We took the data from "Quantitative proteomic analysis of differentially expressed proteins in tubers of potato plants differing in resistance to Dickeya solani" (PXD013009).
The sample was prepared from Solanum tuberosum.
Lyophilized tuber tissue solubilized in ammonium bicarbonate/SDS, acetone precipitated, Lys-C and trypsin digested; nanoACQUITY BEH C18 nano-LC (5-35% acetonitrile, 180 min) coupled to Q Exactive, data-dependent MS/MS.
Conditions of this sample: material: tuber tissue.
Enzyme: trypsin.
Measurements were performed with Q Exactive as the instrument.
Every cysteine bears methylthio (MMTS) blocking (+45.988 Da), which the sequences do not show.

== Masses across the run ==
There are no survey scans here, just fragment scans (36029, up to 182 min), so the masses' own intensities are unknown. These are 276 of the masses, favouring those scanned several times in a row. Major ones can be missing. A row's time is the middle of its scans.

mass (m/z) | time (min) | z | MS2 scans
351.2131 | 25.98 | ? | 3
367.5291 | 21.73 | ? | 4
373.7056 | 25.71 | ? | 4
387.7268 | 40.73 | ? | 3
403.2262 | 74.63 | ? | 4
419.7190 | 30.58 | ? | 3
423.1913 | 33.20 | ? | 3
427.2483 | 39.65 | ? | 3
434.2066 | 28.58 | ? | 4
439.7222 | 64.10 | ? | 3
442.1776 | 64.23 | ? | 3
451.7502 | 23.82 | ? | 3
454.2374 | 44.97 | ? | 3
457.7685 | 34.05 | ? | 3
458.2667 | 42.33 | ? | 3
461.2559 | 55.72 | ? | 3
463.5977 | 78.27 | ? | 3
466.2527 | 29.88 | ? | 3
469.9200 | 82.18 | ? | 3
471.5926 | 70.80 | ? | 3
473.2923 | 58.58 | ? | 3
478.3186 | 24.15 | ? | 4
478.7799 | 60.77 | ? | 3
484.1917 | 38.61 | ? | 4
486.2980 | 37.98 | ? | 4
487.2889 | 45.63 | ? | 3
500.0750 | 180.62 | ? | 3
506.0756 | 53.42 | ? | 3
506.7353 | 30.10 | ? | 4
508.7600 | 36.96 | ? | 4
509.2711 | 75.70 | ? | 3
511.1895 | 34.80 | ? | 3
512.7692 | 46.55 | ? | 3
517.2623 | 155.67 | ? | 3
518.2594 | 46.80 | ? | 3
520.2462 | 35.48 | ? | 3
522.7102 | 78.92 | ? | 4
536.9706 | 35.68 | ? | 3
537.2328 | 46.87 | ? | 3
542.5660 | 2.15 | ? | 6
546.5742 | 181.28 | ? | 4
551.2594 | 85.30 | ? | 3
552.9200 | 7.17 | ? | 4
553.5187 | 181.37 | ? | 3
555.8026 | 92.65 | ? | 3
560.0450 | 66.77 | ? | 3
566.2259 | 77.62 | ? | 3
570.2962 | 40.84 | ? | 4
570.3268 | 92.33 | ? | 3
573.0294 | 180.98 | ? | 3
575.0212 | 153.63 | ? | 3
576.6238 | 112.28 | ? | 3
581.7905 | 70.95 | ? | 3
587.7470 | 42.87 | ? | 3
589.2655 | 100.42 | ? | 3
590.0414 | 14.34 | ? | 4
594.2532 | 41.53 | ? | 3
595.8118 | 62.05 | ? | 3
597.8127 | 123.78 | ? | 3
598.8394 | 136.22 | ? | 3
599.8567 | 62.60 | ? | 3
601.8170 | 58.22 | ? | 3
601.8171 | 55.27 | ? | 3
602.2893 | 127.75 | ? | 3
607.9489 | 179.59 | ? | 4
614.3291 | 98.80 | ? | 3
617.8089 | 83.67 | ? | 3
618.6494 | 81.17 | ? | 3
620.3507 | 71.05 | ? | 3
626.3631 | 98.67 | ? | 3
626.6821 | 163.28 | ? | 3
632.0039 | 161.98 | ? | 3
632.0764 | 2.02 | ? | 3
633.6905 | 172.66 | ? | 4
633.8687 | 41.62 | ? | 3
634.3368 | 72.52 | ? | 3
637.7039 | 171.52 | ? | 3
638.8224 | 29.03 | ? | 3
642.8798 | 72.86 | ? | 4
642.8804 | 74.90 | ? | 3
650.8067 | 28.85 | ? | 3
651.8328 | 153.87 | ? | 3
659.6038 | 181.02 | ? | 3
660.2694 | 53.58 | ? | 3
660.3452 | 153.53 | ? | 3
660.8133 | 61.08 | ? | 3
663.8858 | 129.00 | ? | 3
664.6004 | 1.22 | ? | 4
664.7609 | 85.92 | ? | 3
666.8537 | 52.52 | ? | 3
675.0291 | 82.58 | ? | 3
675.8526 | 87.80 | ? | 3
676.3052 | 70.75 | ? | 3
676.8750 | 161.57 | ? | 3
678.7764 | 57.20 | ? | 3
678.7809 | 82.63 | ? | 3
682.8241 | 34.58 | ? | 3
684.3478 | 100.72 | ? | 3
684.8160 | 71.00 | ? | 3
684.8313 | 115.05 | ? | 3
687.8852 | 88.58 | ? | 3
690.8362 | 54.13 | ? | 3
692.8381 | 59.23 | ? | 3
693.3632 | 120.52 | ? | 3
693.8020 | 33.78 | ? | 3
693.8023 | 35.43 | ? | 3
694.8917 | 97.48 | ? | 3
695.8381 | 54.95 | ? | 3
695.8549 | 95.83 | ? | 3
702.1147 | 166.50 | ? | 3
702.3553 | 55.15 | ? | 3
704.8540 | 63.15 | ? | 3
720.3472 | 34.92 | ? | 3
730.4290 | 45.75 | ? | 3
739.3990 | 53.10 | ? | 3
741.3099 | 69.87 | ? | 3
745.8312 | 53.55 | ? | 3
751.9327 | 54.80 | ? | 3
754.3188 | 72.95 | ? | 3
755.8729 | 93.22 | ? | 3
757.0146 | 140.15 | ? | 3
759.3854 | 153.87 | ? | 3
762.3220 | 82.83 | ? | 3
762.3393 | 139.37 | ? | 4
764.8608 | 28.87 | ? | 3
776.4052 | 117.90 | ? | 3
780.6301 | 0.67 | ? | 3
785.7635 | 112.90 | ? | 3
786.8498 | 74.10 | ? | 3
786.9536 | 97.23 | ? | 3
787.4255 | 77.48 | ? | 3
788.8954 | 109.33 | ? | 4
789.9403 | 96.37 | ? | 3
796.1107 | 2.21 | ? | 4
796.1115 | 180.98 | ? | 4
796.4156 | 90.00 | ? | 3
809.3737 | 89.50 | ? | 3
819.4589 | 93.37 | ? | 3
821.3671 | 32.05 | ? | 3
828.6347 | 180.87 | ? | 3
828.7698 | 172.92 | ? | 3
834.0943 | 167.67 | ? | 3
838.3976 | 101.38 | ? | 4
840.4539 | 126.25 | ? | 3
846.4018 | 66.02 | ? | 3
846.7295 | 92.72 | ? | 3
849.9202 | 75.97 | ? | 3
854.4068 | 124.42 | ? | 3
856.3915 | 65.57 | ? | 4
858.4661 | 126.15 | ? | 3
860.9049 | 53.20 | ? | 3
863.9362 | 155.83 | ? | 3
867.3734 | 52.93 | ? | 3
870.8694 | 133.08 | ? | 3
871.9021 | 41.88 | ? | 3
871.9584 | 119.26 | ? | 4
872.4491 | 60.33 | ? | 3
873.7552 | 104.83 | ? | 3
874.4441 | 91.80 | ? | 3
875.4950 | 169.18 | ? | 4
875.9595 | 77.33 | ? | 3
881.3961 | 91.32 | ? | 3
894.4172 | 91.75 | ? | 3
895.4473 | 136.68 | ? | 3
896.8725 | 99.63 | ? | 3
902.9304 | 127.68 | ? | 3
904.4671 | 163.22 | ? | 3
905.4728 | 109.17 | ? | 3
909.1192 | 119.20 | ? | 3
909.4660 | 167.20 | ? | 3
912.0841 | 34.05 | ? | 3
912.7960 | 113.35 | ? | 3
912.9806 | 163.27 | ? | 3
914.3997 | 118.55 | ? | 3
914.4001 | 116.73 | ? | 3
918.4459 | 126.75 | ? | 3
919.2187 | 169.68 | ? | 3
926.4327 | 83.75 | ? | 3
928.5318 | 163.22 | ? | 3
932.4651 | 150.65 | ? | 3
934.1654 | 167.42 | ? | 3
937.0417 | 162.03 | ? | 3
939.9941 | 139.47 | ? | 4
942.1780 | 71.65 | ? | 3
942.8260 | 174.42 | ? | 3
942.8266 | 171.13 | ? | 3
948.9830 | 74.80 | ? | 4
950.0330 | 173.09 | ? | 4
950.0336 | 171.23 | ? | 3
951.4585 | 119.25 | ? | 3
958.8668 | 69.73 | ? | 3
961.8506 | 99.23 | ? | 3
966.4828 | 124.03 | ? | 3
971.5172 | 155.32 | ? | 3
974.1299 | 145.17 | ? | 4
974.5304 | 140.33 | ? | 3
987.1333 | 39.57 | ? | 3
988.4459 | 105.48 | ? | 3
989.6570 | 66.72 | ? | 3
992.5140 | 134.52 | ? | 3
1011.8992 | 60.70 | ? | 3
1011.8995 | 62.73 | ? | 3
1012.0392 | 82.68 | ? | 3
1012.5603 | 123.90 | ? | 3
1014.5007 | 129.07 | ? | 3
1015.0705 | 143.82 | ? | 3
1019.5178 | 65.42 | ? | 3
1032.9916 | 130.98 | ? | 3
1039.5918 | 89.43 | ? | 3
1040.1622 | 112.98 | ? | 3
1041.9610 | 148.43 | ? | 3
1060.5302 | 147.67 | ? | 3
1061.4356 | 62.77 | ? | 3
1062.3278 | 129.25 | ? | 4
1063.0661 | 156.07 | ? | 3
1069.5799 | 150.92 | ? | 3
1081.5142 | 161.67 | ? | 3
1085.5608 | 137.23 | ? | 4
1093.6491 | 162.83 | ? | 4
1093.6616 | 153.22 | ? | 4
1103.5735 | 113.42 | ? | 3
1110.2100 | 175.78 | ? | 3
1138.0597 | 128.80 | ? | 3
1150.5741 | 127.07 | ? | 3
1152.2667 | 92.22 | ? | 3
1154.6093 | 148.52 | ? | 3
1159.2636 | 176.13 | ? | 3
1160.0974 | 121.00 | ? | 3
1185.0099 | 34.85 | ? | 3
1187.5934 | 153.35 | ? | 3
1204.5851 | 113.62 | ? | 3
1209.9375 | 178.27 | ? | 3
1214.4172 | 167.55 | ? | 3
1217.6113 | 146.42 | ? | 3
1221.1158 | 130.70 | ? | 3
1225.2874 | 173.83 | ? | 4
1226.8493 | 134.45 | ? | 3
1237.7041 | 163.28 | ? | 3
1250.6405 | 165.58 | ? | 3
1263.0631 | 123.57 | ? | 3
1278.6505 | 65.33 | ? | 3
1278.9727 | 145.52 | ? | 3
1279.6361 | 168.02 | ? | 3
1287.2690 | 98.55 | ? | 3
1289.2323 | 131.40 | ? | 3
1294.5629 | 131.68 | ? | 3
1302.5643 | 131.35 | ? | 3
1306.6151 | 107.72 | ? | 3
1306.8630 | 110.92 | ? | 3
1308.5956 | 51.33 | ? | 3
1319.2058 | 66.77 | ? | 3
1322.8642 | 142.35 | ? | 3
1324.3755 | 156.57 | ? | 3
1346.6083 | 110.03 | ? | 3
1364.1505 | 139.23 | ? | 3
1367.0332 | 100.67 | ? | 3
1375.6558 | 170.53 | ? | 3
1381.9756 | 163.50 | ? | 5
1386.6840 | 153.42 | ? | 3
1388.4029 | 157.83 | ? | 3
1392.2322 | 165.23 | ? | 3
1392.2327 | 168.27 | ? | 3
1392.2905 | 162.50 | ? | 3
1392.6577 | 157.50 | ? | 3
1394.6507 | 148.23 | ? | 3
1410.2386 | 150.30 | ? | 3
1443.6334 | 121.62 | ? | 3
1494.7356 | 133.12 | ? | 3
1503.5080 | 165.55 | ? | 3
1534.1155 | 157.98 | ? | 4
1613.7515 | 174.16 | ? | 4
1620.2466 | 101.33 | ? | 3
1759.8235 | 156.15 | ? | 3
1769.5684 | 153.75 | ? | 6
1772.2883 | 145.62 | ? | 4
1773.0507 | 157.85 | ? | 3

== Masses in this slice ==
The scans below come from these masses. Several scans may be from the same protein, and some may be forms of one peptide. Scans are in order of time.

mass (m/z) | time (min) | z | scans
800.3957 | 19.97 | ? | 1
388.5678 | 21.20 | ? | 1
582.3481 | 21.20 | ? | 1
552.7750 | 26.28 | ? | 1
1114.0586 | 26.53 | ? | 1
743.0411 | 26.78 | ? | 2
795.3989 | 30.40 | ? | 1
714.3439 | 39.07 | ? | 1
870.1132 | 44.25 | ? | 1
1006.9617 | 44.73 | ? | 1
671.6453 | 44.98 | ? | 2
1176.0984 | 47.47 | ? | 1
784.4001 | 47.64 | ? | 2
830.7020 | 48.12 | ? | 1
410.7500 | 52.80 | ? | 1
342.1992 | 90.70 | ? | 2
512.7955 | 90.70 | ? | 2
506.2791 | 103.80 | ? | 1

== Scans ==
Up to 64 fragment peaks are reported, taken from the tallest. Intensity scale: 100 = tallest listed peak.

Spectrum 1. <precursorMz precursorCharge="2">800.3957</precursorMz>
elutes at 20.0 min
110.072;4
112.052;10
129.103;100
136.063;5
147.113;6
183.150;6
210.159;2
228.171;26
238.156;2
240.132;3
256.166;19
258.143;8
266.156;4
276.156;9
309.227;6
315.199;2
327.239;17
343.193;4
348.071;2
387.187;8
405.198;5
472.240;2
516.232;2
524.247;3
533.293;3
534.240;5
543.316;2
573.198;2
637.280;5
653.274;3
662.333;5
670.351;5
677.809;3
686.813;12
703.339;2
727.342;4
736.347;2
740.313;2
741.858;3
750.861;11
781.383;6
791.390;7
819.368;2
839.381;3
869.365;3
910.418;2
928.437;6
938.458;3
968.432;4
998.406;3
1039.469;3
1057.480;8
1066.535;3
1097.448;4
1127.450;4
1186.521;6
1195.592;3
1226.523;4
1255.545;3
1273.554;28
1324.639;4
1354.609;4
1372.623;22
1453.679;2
Interpreted peaks:
110.072 → imm(H)
129.103 → y1-H2O
147.113 → y1
210.159 → b2-H2O
228.171 → b2
258.143 → y2-H2O
276.156 → y2
309.227 → b3-H2O
327.239 → b3
387.187 → y3-H2O
405.198 → y3
516.232 → y4-H2O
524.247 → EEHK internal
534.240 → y4
543.316 → b5
637.280 → y10^2+
662.333 → y5
677.809 → y11-H2O^2+
686.813 → y11^2+
727.342 → b12^2+
741.858 → y12-H2O^2+
750.861 → y12^2+
781.383 → y6-H2O
791.390 → precursor-H2O^2+
910.418 → y7-H2O
928.437 → y7
938.458 → b8
1039.469 → y8-H2O
1057.480 → y8
1186.521 → y9
1195.592 → b10
1255.545 → y10-H2O
1273.554 → y10
1324.639 → b11
1354.609 → y11-H2O
1372.623 → y11
1453.679 → b12
What it could be:
  VKVSEEEHKEEEK (98%)
From: Cold-stress inducible protein (CI7, O04232)

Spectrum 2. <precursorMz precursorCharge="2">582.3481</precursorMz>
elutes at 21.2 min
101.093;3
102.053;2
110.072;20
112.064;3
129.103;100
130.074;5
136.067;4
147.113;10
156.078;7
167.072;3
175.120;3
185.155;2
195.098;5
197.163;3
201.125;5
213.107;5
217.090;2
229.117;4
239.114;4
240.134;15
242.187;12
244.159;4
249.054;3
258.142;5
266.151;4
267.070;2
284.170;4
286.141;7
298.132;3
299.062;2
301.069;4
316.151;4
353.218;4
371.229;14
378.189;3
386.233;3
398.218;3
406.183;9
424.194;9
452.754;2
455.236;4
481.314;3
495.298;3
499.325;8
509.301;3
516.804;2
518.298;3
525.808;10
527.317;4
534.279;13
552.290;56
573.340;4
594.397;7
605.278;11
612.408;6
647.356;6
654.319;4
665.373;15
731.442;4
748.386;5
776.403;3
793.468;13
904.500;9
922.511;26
Interpreted peaks:
110.072 → imm(H)
129.103 → y1-H2O
147.113 → y1
242.187 → b2
284.170 → y2
353.218 → b3-H2O
371.229 → b3
398.218 → y4
406.183 → PGGGH internal
452.754 → y9-H2O^2+
455.236 → y5
481.314 → b4-H2O
499.325 → b4
509.301 → b10^2+
516.804 → y10-H2O^2+
525.808 → y10^2+
552.290 → y6
573.340 → precursor-H2O^2+
594.397 → b5-H2O
612.408 → b5
665.373 → y7
793.468 → y8
904.500 → y9-H2O
922.511 → y9
What it could be:
  IKEKLPGGGHK (99%)
From: Cold-stress inducible protein (CI7, O04232)

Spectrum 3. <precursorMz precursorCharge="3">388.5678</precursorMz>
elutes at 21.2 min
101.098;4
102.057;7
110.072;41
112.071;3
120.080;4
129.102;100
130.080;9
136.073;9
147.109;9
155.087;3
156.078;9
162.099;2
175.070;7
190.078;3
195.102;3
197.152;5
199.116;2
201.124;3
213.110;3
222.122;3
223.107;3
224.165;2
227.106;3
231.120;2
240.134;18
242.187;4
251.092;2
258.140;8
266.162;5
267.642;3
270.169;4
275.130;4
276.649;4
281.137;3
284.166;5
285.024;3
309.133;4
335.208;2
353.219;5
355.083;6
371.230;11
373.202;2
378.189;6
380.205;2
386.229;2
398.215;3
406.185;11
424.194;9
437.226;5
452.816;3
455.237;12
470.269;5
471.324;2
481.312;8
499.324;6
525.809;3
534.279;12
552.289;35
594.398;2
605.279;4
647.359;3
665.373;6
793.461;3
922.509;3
Same neutral mass as scan 2, in a different charge state and at about the same time. Shared peaks include scan 2's b4, y4, y5, y6, y7, y8, y9 and y10^2+.
Interpreted peaks:
110.072 → imm(H)
129.102 → y1-H2O
242.187 → b2
266.162 → y2-H2O
276.649 → y6^2+
309.133 → GGGH internal
353.219 → b3-H2O
371.230 → b3
380.205 → y4-H2O
398.215 → y4
406.185 → PGGGH internal
455.237 → y5
481.312 → b4-H2O
499.324 → b4
525.809 → y10^2+
552.289 → y6
594.398 → b5-H2O
665.373 → y7
793.461 → y8
922.509 → y9
What it could be:
  IKEKLPGGGHK (99%)
From: Cold-stress inducible protein (CI7, O04232)

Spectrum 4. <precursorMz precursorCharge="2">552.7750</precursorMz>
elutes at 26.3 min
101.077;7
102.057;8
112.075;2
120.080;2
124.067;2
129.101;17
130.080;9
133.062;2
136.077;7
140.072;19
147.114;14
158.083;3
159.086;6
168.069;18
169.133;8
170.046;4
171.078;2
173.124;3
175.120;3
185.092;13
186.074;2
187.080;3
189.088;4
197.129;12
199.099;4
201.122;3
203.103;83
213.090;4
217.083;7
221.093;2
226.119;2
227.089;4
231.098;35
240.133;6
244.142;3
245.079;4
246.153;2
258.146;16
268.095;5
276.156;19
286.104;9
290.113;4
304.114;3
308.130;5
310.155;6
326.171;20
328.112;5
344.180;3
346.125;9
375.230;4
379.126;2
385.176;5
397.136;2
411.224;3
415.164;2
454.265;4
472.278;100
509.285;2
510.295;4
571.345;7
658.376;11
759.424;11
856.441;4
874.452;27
Interpreted peaks:
102.057 → imm(E)
129.101 → y1-H2O
147.114 → y1
169.133 → VP-CO internal
171.078 → TS-H2O internal
189.088 → TS internal
197.129 → VP internal
203.103 → a2
213.090 → b2-H2O
217.083 → DT internal
231.098 → b2
245.079 → ED internal
258.146 → y2-H2O
276.156 → y2
286.104 → DTS-H2O internal
304.114 → DTS internal
326.171 → PVE internal
328.112 → b3-H2O
346.125 → b3
454.265 → y4-H2O
472.278 → y4
571.345 → y5
658.376 → y6
759.424 → y7
856.441 → y8-H2O
874.452 → y8
What it could be:
  TEDTSVPVEK (99%)
From: Cold-stress inducible protein (CI7, O04232)

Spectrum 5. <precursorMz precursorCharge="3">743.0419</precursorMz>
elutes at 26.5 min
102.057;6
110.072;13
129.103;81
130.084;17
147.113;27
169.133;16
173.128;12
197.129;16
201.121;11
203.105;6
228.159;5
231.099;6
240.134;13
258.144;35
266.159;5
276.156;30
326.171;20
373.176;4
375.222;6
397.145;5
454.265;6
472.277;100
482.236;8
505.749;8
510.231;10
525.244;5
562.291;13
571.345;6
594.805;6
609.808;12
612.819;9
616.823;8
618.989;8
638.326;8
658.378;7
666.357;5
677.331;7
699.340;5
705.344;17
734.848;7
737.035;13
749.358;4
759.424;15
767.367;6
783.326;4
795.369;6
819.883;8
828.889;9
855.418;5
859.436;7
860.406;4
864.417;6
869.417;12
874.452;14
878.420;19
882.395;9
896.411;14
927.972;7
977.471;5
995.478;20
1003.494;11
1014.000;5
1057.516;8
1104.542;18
Compared with scan 4, the neutral mass is about 1122.57 Da heavier. The peaks in common include that scan's y1, y2, y4, y5, y6, y7 and y8.
Interpreted peaks:
110.072 → imm(H)
129.103 → y1-H2O
130.084 → y1-NH3
147.113 → y1
169.133 → VP-CO internal
173.128 → a2
197.129 → VP internal
201.121 → b2
203.105 → TE-CO internal
231.099 → TE internal
240.134 → b3-H2O
258.144 → b3
266.159 → HK internal
276.156 → y2
326.171 → PVE internal
373.176 → b4
375.222 → y3
397.145 → SGDH internal
454.265 → y4-H2O
472.277 → y4
482.236 → a5
510.231 → b5
562.291 → b10^2+
571.345 → y5
612.819 → b11^2+
616.823 → y11^2+
638.326 → b6
658.378 → y6
666.357 → y12^2+
677.331 → b12^2+
705.344 → y19^3+
734.848 → b13^2+
737.035 → precursor-H2O^3+
749.358 → b7-H2O
759.424 → y7
767.367 → b7
819.883 → b15-H2O^2+
828.889 → b15^2+
869.417 → b16-H2O^2+
874.452 → y8
878.420 → b16^2+
896.411 → b8
927.972 → y16^2+
977.471 → b9-H2O
995.478 → b9
1003.494 → y9
1014.000 → y18^2+
1057.516 → y19^2+
1104.542 → y10
What it could be:
  ISGDHKEEVKTEDTSVPVEK (99%)
From: Cold-stress inducible protein (CI7, O04232)

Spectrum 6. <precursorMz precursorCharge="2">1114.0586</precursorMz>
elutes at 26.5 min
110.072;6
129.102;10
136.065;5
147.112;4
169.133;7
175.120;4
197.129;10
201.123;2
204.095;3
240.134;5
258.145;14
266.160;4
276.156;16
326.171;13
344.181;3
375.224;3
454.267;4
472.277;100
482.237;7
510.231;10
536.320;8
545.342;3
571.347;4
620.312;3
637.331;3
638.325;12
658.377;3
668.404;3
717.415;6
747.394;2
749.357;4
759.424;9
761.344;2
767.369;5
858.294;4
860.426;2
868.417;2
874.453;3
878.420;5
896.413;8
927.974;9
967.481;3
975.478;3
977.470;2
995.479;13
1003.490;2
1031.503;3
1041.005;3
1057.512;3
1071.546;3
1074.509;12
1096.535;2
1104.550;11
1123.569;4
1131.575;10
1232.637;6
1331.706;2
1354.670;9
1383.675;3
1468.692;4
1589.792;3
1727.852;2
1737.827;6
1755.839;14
Same neutral mass as scan 5, in a different charge state and at about the same time. Recurring here: that scan's y5, y6, y7, y8, y9, y10, y16^2+ and y19^2+.
Interpreted peaks:
110.072 → imm(H)
129.102 → y1-H2O
147.112 → y1
169.133 → VP-CO internal
197.129 → VP internal
201.123 → b2
240.134 → b3-H2O
258.145 → b3
266.160 → HK internal
276.156 → y2
326.171 → PVE internal
375.224 → y3
454.267 → y4-H2O
472.277 → y4
482.237 → a5
510.231 → b5
571.347 → y5
620.312 → b6-H2O
638.325 → b6
658.377 → y6
749.357 → b7-H2O
759.424 → y7
767.369 → b7
868.417 → a8
874.453 → y8
878.420 → b16^2+
896.413 → b8
927.974 → y16^2+
967.481 → b18-H2O^2+
977.470 → b9-H2O
995.479 → b9
1003.490 → y9
1041.005 → b19^2+
1057.512 → y19^2+
1104.550 → y10
1123.569 → b10
1232.637 → y11
1331.706 → y12
1468.692 → b13
1589.792 → y14
1727.852 → a16
1737.827 → b16-H2O
1755.839 → b16
What it could be:
  ISGDHKEEVKTEDTSVPVEK (99%)
From: Cold-stress inducible protein (CI7, O04232)

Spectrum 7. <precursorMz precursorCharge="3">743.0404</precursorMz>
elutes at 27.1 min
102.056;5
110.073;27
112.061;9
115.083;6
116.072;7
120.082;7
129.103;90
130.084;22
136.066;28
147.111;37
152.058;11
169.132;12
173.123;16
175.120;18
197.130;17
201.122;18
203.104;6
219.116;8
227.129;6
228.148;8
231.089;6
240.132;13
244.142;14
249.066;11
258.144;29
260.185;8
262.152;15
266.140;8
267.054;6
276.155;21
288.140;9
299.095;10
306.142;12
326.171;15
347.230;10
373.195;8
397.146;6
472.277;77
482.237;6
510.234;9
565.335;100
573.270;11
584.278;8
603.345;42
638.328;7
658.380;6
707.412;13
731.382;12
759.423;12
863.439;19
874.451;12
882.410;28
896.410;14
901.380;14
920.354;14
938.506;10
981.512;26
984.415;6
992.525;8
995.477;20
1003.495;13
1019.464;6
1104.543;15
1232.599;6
The same neutral mass as scan 6, at another charge. Recurring here: that scan's y1, y2, y4, y6, y7, y8, y9 and y10.
Interpreted peaks:
102.056 → imm(E)
110.073 → imm(H)
129.103 → y1-H2O
130.084 → y1-NH3
147.111 → y1
201.122 → b2
240.132 → b3-H2O
258.144 → b3
276.155 → y2
326.171 → PVE internal
397.146 → SGDH internal
472.277 → y4
482.237 → a5
510.234 → b5
638.328 → b6
658.380 → y6
759.423 → y7
874.451 → y8
896.410 → b8
995.477 → b9
1003.495 → y9
1104.543 → y10
What it could be:
  ISGDHKEEVKTEDTSVPVEK (99%)
From: Cold-stress inducible protein (CI7, O04232)

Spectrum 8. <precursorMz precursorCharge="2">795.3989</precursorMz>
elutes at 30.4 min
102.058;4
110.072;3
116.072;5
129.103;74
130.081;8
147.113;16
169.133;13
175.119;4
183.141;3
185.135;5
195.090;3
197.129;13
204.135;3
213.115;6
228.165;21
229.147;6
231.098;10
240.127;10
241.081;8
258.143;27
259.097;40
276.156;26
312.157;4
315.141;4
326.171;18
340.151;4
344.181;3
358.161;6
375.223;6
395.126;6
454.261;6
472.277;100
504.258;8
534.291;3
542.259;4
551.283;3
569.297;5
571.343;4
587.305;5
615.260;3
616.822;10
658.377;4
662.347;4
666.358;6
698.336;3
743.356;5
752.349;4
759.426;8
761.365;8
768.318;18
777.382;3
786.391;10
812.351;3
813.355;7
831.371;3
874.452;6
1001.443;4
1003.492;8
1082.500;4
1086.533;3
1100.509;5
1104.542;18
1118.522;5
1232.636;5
Relative to scan 4, this peptide measures about 485.25 Da heavier. The peaks in common include that scan's y1, y2, y4, y5, y6, y7 and y8. Shifted by that mass: scan 4's b3 to 831.371 (b7 here).
Interpreted peaks:
129.103 → y1-H2O
147.113 → y1
169.133 → VP-CO internal
197.129 → VP internal
231.098 → a2
241.081 → b2-H2O
258.143 → y2-H2O
276.156 → y2
326.171 → PVE internal
340.151 → b3-H2O
358.161 → b3
375.223 → y3
454.261 → y4-H2O
472.277 → y4
569.297 → b5-H2O
571.343 → y5
587.305 → b5
616.822 → y11^2+
658.377 → y6
666.358 → y12^2+
698.336 → b6-H2O
759.426 → y7
786.391 → precursor-H2O^2+
813.355 → b7-H2O
831.371 → b7
874.452 → y8
1001.443 → b9-H2O
1003.492 → y9
1086.533 → y10-H2O
1100.509 → b10-H2O
1104.542 → y10
1118.522 → b10
1232.636 → y11
What it could be:
  EEVKTEDTSVPVEK (99%)
From: Cold-stress inducible protein (CI7, O04232)

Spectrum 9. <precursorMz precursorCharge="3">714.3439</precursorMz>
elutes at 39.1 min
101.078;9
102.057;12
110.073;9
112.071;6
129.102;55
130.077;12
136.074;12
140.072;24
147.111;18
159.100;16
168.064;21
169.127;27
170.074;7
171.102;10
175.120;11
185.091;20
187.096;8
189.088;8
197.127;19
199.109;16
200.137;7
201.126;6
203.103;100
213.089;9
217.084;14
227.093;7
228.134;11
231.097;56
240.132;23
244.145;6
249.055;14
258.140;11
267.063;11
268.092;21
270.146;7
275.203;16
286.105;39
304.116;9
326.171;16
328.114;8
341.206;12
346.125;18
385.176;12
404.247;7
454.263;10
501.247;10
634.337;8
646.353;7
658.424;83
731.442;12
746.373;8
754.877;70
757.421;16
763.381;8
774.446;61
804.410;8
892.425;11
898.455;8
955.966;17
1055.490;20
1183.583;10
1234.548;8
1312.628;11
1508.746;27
Against scan 4, this peptide measures about 1036.47 Da heavier. Recurring here: that scan's b2, b3 and y1. Moved by the same mass: that scan's y2 to 1312.628 (y10 here), y4 to 1508.746 (y12 here).
Interpreted peaks:
129.102 → y1-H2O
136.074 → imm(Y)
147.111 → y1
203.103 → a2
213.089 → b2-H2O
231.097 → b2
275.203 → y2
286.105 → DTS-H2O internal
304.116 → DTS internal
326.171 → PVE internal
328.114 → b3-H2O
346.125 → b3
404.247 → y3
454.263 → PVEK internal
634.337 → y5
746.373 → y12-NH3^2+
754.877 → y12^2+
763.381 → y6
804.410 → y13^2+
892.425 → y7
898.455 → y15^2+
955.966 → y16^2+
1055.490 → y8
1183.583 → y9
1312.628 → y10
1508.746 → y12
What it could be:
  TEDTSVPVEKYEETEEKK (99%)
From: Cold-stress inducible protein (CI7, O04232)

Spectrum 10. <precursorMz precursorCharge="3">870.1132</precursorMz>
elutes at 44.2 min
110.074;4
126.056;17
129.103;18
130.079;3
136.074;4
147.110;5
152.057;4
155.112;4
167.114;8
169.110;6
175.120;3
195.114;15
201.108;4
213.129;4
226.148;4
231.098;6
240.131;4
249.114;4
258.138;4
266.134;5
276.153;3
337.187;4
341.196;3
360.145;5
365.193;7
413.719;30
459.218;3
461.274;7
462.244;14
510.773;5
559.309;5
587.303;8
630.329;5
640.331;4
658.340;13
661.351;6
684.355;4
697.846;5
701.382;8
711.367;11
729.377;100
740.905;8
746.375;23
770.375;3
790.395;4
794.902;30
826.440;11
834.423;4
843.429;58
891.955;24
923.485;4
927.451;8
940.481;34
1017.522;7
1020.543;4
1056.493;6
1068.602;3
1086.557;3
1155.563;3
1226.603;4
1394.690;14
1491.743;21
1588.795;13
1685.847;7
Interpreted peaks:
110.074 → imm(H)
129.103 → y1-H2O
195.114 → PP internal
231.098 → TE internal
276.153 → y2
337.187 → AAPP internal
365.193 → b7^2+
413.719 → b8^2+
461.274 → y4
462.244 → b9^2+
510.773 → b10^2+
559.309 → a5
587.303 → b5
640.331 → b6-H2O
658.340 → b6
661.351 → y6
697.846 → y13^2+
701.382 → a7
711.367 → b7-H2O
729.377 → b7
746.375 → y14^2+
790.395 → y7
794.902 → y15^2+
834.423 → y16-H2O^2+
843.429 → y16^2+
891.955 → y17^2+
923.485 → b9
927.451 → y8
940.481 → y18^2+
1020.543 → b10
1056.493 → y9
1155.563 → y10
1226.603 → y11
1394.690 → y13
1491.743 → y14
1588.795 → y15
1685.847 → y16
What it could be:
  KTEEVAAPPPPPPAAVEHEAEGKEK (99%)
From: Cold-stress inducible protein (CI7, O04232)

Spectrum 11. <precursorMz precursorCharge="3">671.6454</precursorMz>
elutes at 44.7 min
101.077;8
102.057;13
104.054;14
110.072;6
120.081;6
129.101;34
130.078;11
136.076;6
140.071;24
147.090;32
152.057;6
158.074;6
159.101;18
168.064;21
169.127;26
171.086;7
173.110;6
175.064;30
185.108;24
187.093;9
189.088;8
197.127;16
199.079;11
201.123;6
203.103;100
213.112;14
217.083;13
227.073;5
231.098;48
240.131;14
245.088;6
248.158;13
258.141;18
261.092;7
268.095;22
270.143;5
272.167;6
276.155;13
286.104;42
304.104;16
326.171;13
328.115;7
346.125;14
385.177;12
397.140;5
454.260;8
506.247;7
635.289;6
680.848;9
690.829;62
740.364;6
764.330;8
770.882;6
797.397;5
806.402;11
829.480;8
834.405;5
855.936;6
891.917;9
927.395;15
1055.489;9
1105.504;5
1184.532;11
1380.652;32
Compared with scan 9, this peptide measures about 128.10 Da lighter. The peaks in common include scan 9's b2 and b3. Shifted by that mass: scan 9's y3 to 276.155 (y2 here), y5 to 506.247 (y4 here), y6 to 635.289 (y5 here), y7 to 764.330 (y6 here), y8 to 927.395 (y7 here).
Interpreted peaks:
129.101 → y1-H2O
136.076 → imm(Y)
203.103 → y3^2+
231.098 → b2
276.155 → y2
326.171 → PVE internal
328.115 → b3-H2O
346.125 → b3
506.247 → y4
635.289 → y5
690.829 → y11^2+
740.364 → y12^2+
764.330 → y6
834.405 → y14^2+
891.917 → y15^2+
927.395 → y7
1055.489 → y8
1184.532 → y9
1380.652 → y11
What it could be:
  TEDTSVPVEKYEETEEK (99%)
From: Cold-stress inducible protein (CI7, O04232)

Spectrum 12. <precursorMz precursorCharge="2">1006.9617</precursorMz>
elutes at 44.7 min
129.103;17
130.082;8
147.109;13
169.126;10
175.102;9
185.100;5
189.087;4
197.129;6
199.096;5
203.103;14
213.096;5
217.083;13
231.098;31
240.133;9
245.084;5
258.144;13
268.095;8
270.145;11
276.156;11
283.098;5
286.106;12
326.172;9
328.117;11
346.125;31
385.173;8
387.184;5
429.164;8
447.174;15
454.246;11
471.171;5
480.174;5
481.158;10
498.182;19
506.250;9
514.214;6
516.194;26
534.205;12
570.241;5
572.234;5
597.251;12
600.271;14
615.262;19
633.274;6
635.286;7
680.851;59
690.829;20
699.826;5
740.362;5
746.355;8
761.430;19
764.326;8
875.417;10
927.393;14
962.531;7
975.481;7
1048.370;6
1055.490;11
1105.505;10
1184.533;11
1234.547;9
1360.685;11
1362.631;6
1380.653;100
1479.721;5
Same neutral mass as scan 11, in a different charge state and at about the same time. Shared peaks include scan 11's y5, y6, y7, y8, y9, y11, y11^2+ and y12^2+.
Interpreted peaks:
129.103 → y1-H2O
189.087 → TS internal
197.129 → VP internal
203.103 → a2
217.083 → DT internal
231.098 → b2
258.144 → y2-H2O
276.156 → y2
326.172 → PVE internal
328.117 → b3-H2O
346.125 → b3
387.184 → y3-H2O
429.164 → b4-H2O
447.174 → b4
506.250 → y4
516.194 → b5-H2O
534.205 → b5
615.262 → b6-H2O
633.274 → b6
635.286 → y5
690.829 → y11^2+
740.362 → y12^2+
764.326 → y6
927.393 → y7
1055.490 → y8
1184.533 → y9
1362.631 → y11-H2O
1380.653 → y11
1479.721 → y12
What it could be:
  TEDTSVPVEKYEETEEK (99%)
From: Cold-stress inducible protein (CI7, O04232)

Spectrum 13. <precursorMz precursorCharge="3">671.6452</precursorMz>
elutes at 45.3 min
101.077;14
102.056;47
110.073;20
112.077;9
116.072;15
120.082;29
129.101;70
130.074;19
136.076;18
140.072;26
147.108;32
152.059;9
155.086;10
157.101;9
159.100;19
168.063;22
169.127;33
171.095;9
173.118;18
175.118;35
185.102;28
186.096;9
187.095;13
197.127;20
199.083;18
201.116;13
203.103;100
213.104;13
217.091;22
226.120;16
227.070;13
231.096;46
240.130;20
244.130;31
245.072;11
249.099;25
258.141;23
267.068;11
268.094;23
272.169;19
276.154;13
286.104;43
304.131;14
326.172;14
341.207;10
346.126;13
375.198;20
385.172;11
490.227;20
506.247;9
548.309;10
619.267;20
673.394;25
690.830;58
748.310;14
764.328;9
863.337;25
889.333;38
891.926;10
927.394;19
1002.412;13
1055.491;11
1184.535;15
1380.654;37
Same precursor as scan 11. Shared peaks include scan 11's y4, y6, y7, y8, y9, y11, y11^2+ and y15^2+.
Interpreted peaks:
102.056 → imm(E)
129.101 → y1-H2O
136.076 → imm(Y)
203.103 → y3^2+
231.096 → b2
258.141 → y2-H2O
276.154 → y2
326.172 → PVE internal
346.126 → b3
506.247 → y4
690.830 → y11^2+
764.328 → y6
891.926 → y15^2+
927.394 → y7
1055.491 → y8
1184.535 → y9
1380.654 → y11
What it could be:
  TEDTSVPVEKYEETEEK (99%)
From: Cold-stress inducible protein (CI7, O04232)

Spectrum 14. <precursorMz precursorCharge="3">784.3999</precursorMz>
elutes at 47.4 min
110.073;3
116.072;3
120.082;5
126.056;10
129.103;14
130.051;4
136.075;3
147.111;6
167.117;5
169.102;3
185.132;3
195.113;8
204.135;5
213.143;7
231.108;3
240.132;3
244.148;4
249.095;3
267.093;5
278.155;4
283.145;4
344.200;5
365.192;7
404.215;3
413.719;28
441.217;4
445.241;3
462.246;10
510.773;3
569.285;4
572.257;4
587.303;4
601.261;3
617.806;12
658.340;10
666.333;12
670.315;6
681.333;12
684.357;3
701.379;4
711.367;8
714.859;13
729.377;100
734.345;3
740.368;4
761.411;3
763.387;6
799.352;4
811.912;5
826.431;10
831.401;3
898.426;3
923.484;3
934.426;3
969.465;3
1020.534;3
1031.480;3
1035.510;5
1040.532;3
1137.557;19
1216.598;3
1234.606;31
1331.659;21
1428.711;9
Relative to scan 10, this peptide measures about 257.14 Da lighter. The peaks in common include scan 10's b6, b7, b7^2+, b8^2+, b9, b9^2+, b10 and b10^2+. Moved by the same mass: that scan's y4 to 204.135 (y2 here), y6 to 404.215 (y4 here), y8 to 670.315 (y6 here), y9 to 799.352 (y7 here), y10 to 898.426 (y8 here).
Interpreted peaks:
110.073 → imm(H)
129.103 → y1-H2O
147.111 → y1
167.117 → PP-CO internal
195.113 → PP internal
204.135 → y2
365.192 → b7^2+
404.215 → y4
413.719 → b8^2+
462.246 → b9^2+
510.773 → b10^2+
569.285 → y11^2+
587.303 → b5
617.806 → y12^2+
658.340 → b6
666.333 → y13^2+
670.315 → y6
701.379 → a7
711.367 → b7-H2O
714.859 → y14^2+
729.377 → b7
763.387 → y15^2+
799.352 → y7
811.912 → y16^2+
826.431 → b8
898.426 → y8
923.484 → b9
969.465 → y9
1020.534 → b10
1137.557 → y11
1216.598 → y12-H2O
1234.606 → y12
1331.659 → y13
1428.711 → y14
What it could be:
  KTEEVAAPPPPPPAAVEHEAEGK (99%)
From: Cold-stress inducible protein (CI7, O04232)

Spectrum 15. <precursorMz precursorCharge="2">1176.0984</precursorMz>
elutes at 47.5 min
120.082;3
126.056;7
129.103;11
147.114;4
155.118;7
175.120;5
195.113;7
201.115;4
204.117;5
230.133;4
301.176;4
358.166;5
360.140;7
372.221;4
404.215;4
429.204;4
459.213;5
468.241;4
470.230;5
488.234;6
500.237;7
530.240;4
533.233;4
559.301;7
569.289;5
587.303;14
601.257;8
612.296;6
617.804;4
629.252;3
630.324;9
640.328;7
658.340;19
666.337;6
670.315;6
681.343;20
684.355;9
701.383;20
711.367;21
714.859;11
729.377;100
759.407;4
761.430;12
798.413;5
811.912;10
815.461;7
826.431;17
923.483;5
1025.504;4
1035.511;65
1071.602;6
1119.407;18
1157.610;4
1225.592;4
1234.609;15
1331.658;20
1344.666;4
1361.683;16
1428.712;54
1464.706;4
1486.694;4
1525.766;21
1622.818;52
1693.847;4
The same neutral mass as scan 14, at another charge and at about the same time. The peaks in common include scan 14's y6, y12, y12^2+, y13, y13^2+, y14, y14^2+ and y16^2+.
Interpreted peaks:
129.103 → y1-H2O
147.114 → y1
195.113 → PP internal
360.140 → TEE internal
404.215 → y4
470.230 → b4-H2O
488.234 → b4
559.301 → b11^2+
587.303 → b5
617.804 → y12^2+
640.328 → b6-H2O
658.340 → b6
666.337 → y13^2+
670.315 → y6
701.383 → a7
711.367 → b7-H2O
714.859 → y14^2+
729.377 → b7
811.912 → y16^2+
826.431 → b8
923.483 → b9
1234.609 → y12
1331.658 → y13
1428.712 → y14
1525.766 → y15
1622.818 → y16
1693.847 → y17
What it could be:
  KTEEVAAPPPPPPAAVEHEAEGK (99%)
From: Cold-stress inducible protein (CI7, O04232)

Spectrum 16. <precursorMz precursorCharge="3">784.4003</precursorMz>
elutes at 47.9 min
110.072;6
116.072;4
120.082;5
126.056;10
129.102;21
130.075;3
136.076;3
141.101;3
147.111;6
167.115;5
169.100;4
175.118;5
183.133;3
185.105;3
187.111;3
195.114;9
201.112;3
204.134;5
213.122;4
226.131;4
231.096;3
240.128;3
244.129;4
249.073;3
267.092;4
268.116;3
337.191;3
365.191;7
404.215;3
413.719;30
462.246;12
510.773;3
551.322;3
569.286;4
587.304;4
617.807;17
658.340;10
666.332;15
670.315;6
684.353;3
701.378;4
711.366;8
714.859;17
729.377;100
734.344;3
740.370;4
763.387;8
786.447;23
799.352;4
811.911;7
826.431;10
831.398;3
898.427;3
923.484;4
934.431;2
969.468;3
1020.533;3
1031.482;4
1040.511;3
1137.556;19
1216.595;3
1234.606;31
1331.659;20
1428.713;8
The same precursor as scan 14. Recurring here: that scan's y12, y12^2+, y13, y13^2+, y14, y14^2+, y15^2+ and y16^2+.
Interpreted peaks:
110.072 → imm(H)
129.102 → y1-H2O
147.111 → y1
195.114 → PP internal
204.134 → y2
213.122 → b2-NH3
231.096 → TE internal
365.191 → b7^2+
404.215 → y4
413.719 → b8^2+
462.246 → b9^2+
510.773 → b10^2+
569.286 → y11^2+
587.304 → b5
617.807 → y12^2+
658.340 → b6
666.332 → y13^2+
670.315 → y6
711.366 → b7-H2O
714.859 → y14^2+
729.377 → b7
763.387 → y15^2+
799.352 → y7
811.911 → y16^2+
826.431 → b8
898.427 → y8
923.484 → b9
969.468 → y9
1020.533 → b10
1040.511 → y10
1137.556 → y11
1216.595 → y12-H2O
1234.606 → y12
1331.659 → y13
1428.713 → y14
What it could be:
  KTEEVAAPPPPPPAAVEHEAEGK (99%)
From: Cold-stress inducible protein (CI7, O04232)

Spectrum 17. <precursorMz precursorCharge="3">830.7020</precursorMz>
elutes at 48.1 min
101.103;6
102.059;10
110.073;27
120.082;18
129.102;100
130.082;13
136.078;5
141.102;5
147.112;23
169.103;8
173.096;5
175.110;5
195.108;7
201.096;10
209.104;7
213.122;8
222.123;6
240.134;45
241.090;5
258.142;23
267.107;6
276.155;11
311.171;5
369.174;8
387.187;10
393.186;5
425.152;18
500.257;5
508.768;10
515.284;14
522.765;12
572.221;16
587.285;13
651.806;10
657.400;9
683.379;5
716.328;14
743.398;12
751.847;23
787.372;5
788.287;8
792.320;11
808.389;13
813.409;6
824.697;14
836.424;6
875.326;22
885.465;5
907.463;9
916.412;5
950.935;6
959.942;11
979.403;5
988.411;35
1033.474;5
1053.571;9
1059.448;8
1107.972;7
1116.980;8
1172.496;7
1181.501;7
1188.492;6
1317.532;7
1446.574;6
Interpreted peaks:
110.073 → imm(H)
120.082 → imm(F)
129.102 → y1-H2O
147.112 → y1
209.104 → HA internal
240.134 → b2-H2O
258.142 → b2
267.107 → HE internal
276.155 → y2
369.174 → b3-H2O
387.187 → b3
393.186 → PSHA internal
425.152 → y3
515.284 → b4
522.765 → b9^2+
572.221 → y4
587.285 → b10^2+
651.806 → b11^2+
716.328 → b12^2+
751.847 → b13^2+
788.287 → y6
792.320 → y13^2+
808.389 → b14^2+
824.697 → precursor-H2O^3+
836.424 → b7
875.326 → y7
907.463 → b8
950.935 → b17-H2O^2+
959.942 → b17^2+
979.403 → y17-H2O^2+
988.411 → y8
1033.474 → b18^2+
1059.448 → y9
1107.972 → b19^2+
1116.980 → y19^2+
1172.496 → b20^2+
1181.501 → y20^2+
1188.492 → y10
1317.532 → y11
1446.574 → y12
What it could be:
  KEEKPSHAHEEEAISSEFCEK (99%)
From: Cold-stress inducible protein (CI7, O04232)

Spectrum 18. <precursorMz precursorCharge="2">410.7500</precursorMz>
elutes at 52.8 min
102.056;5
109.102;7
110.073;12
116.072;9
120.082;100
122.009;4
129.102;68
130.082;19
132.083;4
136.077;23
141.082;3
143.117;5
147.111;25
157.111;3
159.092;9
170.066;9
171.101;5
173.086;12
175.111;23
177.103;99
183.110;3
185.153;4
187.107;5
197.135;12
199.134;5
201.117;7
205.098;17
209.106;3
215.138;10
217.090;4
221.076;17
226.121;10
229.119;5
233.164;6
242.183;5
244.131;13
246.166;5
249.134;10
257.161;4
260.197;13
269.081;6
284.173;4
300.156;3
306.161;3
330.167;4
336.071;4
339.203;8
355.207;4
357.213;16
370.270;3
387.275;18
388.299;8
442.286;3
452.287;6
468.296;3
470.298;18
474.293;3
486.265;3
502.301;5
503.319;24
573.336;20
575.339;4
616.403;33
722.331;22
Interpreted peaks:
120.082 → imm(F)
129.102 → y1-H2O
147.111 → y1
177.103 → a2
205.098 → b2
260.197 → y2
357.213 → LDK internal
470.298 → LDKI internal
503.319 → y4
616.403 → y5
What it could be:
  GFLDKIK (70%)
From: Cold-stress inducible protein (CI7, O04232), if the peptide is right

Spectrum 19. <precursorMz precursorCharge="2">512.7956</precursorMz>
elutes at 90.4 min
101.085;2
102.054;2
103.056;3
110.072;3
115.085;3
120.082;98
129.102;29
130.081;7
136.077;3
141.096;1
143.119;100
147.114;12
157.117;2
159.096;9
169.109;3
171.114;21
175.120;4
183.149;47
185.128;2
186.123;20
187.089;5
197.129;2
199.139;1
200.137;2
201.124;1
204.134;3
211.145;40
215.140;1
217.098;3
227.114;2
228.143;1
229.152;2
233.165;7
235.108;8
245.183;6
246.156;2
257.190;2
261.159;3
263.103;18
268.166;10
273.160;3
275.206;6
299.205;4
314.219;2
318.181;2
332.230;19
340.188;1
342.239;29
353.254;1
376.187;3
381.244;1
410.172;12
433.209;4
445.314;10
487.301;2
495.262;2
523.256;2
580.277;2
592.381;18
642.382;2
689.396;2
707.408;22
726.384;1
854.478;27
Interpreted peaks:
120.082 → imm(F)
129.102 → y1-H2O
143.119 → a2
147.114 → y1
171.114 → b2
186.123 → GK internal
233.165 → LF-CO internal
235.108 → FD-CO internal
261.159 → LF internal
263.103 → FD internal
275.206 → y2
314.219 → y3-H2O
318.181 → b3
332.230 → y3
376.187 → LFD internal
410.172 → FDF internal
433.209 → b4
445.314 → y4
523.256 → LFDF internal
580.277 → b5
592.381 → y5
689.396 → y6-H2O
707.408 → y6
854.478 → y7
What it could be:
  GLFDFIGKK (99%)
From: Cold-stress inducible protein (CI7, O04232)

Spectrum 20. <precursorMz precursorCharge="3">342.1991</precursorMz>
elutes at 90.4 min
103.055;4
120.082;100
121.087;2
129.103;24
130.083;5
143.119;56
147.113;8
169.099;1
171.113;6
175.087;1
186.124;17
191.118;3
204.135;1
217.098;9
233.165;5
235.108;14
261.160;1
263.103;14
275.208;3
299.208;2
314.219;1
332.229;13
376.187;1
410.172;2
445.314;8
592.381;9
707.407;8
The same neutral mass as scan 19, at another charge and at about the same time. The peaks in common include that scan's b2, y1, y2, y3, y4, y5 and y6.
Interpreted peaks:
120.082 → imm(F)
121.087 → imm(F) iso1
129.103 → y1-H2O
143.119 → a2
147.113 → y1
171.113 → b2
186.124 → GK internal
233.165 → LF-CO internal
235.108 → FD-CO internal
261.160 → LF internal
263.103 → FD internal
275.208 → y2
299.208 → IGK internal
314.219 → y3-H2O
332.229 → y3
376.187 → LFD internal
410.172 → FDF internal
445.314 → y4
592.381 → y5
707.407 → y6
What it could be:
  GLFDFIGKK (99%)
From: Cold-stress inducible protein (CI7, O04232)

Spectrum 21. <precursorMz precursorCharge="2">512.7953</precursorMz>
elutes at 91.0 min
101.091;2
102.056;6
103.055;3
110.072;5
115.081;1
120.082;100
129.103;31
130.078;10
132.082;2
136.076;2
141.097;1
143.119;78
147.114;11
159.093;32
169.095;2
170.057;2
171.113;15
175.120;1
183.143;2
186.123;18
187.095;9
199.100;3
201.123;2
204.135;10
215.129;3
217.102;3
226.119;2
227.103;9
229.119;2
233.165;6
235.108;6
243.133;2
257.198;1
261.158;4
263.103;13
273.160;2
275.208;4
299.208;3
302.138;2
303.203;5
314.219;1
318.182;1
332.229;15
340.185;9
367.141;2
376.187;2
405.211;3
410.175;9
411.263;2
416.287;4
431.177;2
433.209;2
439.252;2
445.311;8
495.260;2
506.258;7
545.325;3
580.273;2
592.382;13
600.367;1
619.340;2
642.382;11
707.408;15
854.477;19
The same neutral mass as scan 20, in a different charge state. Recurring here: scan 20's b2, y1, y2, y3, y4, y5 and y6.
Interpreted peaks:
120.082 → imm(F)
129.103 → y1-H2O
143.119 → a2
147.114 → y1
171.113 → b2
186.123 → GK internal
233.165 → LF-CO internal
235.108 → FD-CO internal
257.198 → y2-H2O
261.158 → LF internal
263.103 → FD internal
275.208 → y2
299.208 → IGK internal
314.219 → y3-H2O
318.182 → b3
332.229 → y3
376.187 → LFD internal
405.211 → a4
433.209 → b4
445.311 → y4
580.273 → b5
592.382 → y5
707.408 → y6
854.477 → y7
What it could be:
  GLFDFIGKK (99%)
From: Cold-stress inducible protein (CI7, O04232)

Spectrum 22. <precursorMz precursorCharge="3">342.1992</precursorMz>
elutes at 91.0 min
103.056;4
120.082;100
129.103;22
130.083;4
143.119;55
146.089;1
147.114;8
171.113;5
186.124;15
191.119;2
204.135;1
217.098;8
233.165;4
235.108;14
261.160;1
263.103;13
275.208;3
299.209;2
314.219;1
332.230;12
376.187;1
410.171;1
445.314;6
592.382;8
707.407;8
The same neutral mass as scan 21, at another charge and at about the same time. Shared peaks include that scan's b2, y1, y2, y3, y4, y5 and y6.
Interpreted peaks:
120.082 → imm(F)
129.103 → y1-H2O
143.119 → a2
147.114 → y1
171.113 → b2
186.124 → GK internal
233.165 → LF-CO internal
235.108 → FD-CO internal
261.160 → LF internal
263.103 → FD internal
275.208 → y2
299.209 → IGK internal
314.219 → y3-H2O
332.230 → y3
376.187 → LFD internal
410.171 → FDF internal
445.314 → y4
592.382 → y5
707.407 → y6
What it could be:
  GLFDFIGKK (99%)
From: Cold-stress inducible protein (CI7, O04232)

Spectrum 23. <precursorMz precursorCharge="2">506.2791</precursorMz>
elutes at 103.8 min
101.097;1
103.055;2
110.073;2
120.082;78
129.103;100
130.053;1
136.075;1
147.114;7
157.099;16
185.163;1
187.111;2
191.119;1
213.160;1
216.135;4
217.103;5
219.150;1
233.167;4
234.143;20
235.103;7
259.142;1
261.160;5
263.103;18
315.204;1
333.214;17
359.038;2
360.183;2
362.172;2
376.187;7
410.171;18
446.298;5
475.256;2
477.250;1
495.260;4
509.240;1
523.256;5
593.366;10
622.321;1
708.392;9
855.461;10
Interpreted peaks:
120.082 → imm(F)
129.103 → a2
147.114 → y1
157.099 → b2
185.163 → IV-CO internal
213.160 → IV internal
216.135 → y2-H2O
233.167 → FI-CO internal
234.143 → y2
261.160 → FI internal
263.103 → FD internal
315.204 → y3-H2O
333.214 → y3
362.172 → VFD internal
376.187 → DFI internal
410.171 → FDF internal
446.298 → y4
475.256 → DFIV internal
509.240 → VFDF internal
523.256 → FDFI internal
593.366 → y5
708.392 → y6
855.461 → y7
What it could be:
  GVFDFIVSK (99%)
From: a variant or close relative of Cold-stress inducible protein (CI7, O04232)

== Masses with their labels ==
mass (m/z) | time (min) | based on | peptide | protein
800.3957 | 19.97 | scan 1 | VKVSEEEHKEEEK | CI7
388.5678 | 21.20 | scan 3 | IKEKLPGGGHK | CI7
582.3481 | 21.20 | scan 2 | IKEKLPGGGHK | CI7
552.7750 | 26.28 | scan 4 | TEDTSVPVEK | CI7
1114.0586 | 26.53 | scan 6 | ISGDHKEEVKTEDTSVPVEK | CI7
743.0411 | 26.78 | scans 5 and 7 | ISGDHKEEVKTEDTSVPVEK | CI7
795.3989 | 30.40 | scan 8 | EEVKTEDTSVPVEK | CI7
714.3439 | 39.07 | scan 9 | TEDTSVPVEKYEETEEKK | CI7
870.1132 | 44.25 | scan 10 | KTEEVAAPPPPPPAAVEHEAEGKEK | CI7
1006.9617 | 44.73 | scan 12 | TEDTSVPVEKYEETEEK | CI7
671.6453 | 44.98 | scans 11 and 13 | TEDTSVPVEKYEETEEK | CI7
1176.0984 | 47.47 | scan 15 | KTEEVAAPPPPPPAAVEHEAEGK | CI7
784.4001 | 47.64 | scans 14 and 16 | KTEEVAAPPPPPPAAVEHEAEGK | CI7
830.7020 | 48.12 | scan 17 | KEEKPSHAHEEEAISSEFCEK | CI7
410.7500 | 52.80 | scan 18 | GFLDKIK (uncertain) | CI7, if the peptide is right
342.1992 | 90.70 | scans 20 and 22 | GLFDFIGKK | CI7
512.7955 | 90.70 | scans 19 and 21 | GLFDFIGKK | CI7
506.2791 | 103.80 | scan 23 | GVFDFIVSK | a variant or close relative of CI7

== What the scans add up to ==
- Scans 1, 2, 3, 4, 5, 6, 7, 8, 9, 10, 11, 12, 13, 14, 15, 16, 17, 19, 20, 21, 22 and 23: 12 peptides of Cold-stress inducible protein (CI7, O04232) or of its close relatives. Scan 18 may belong here too.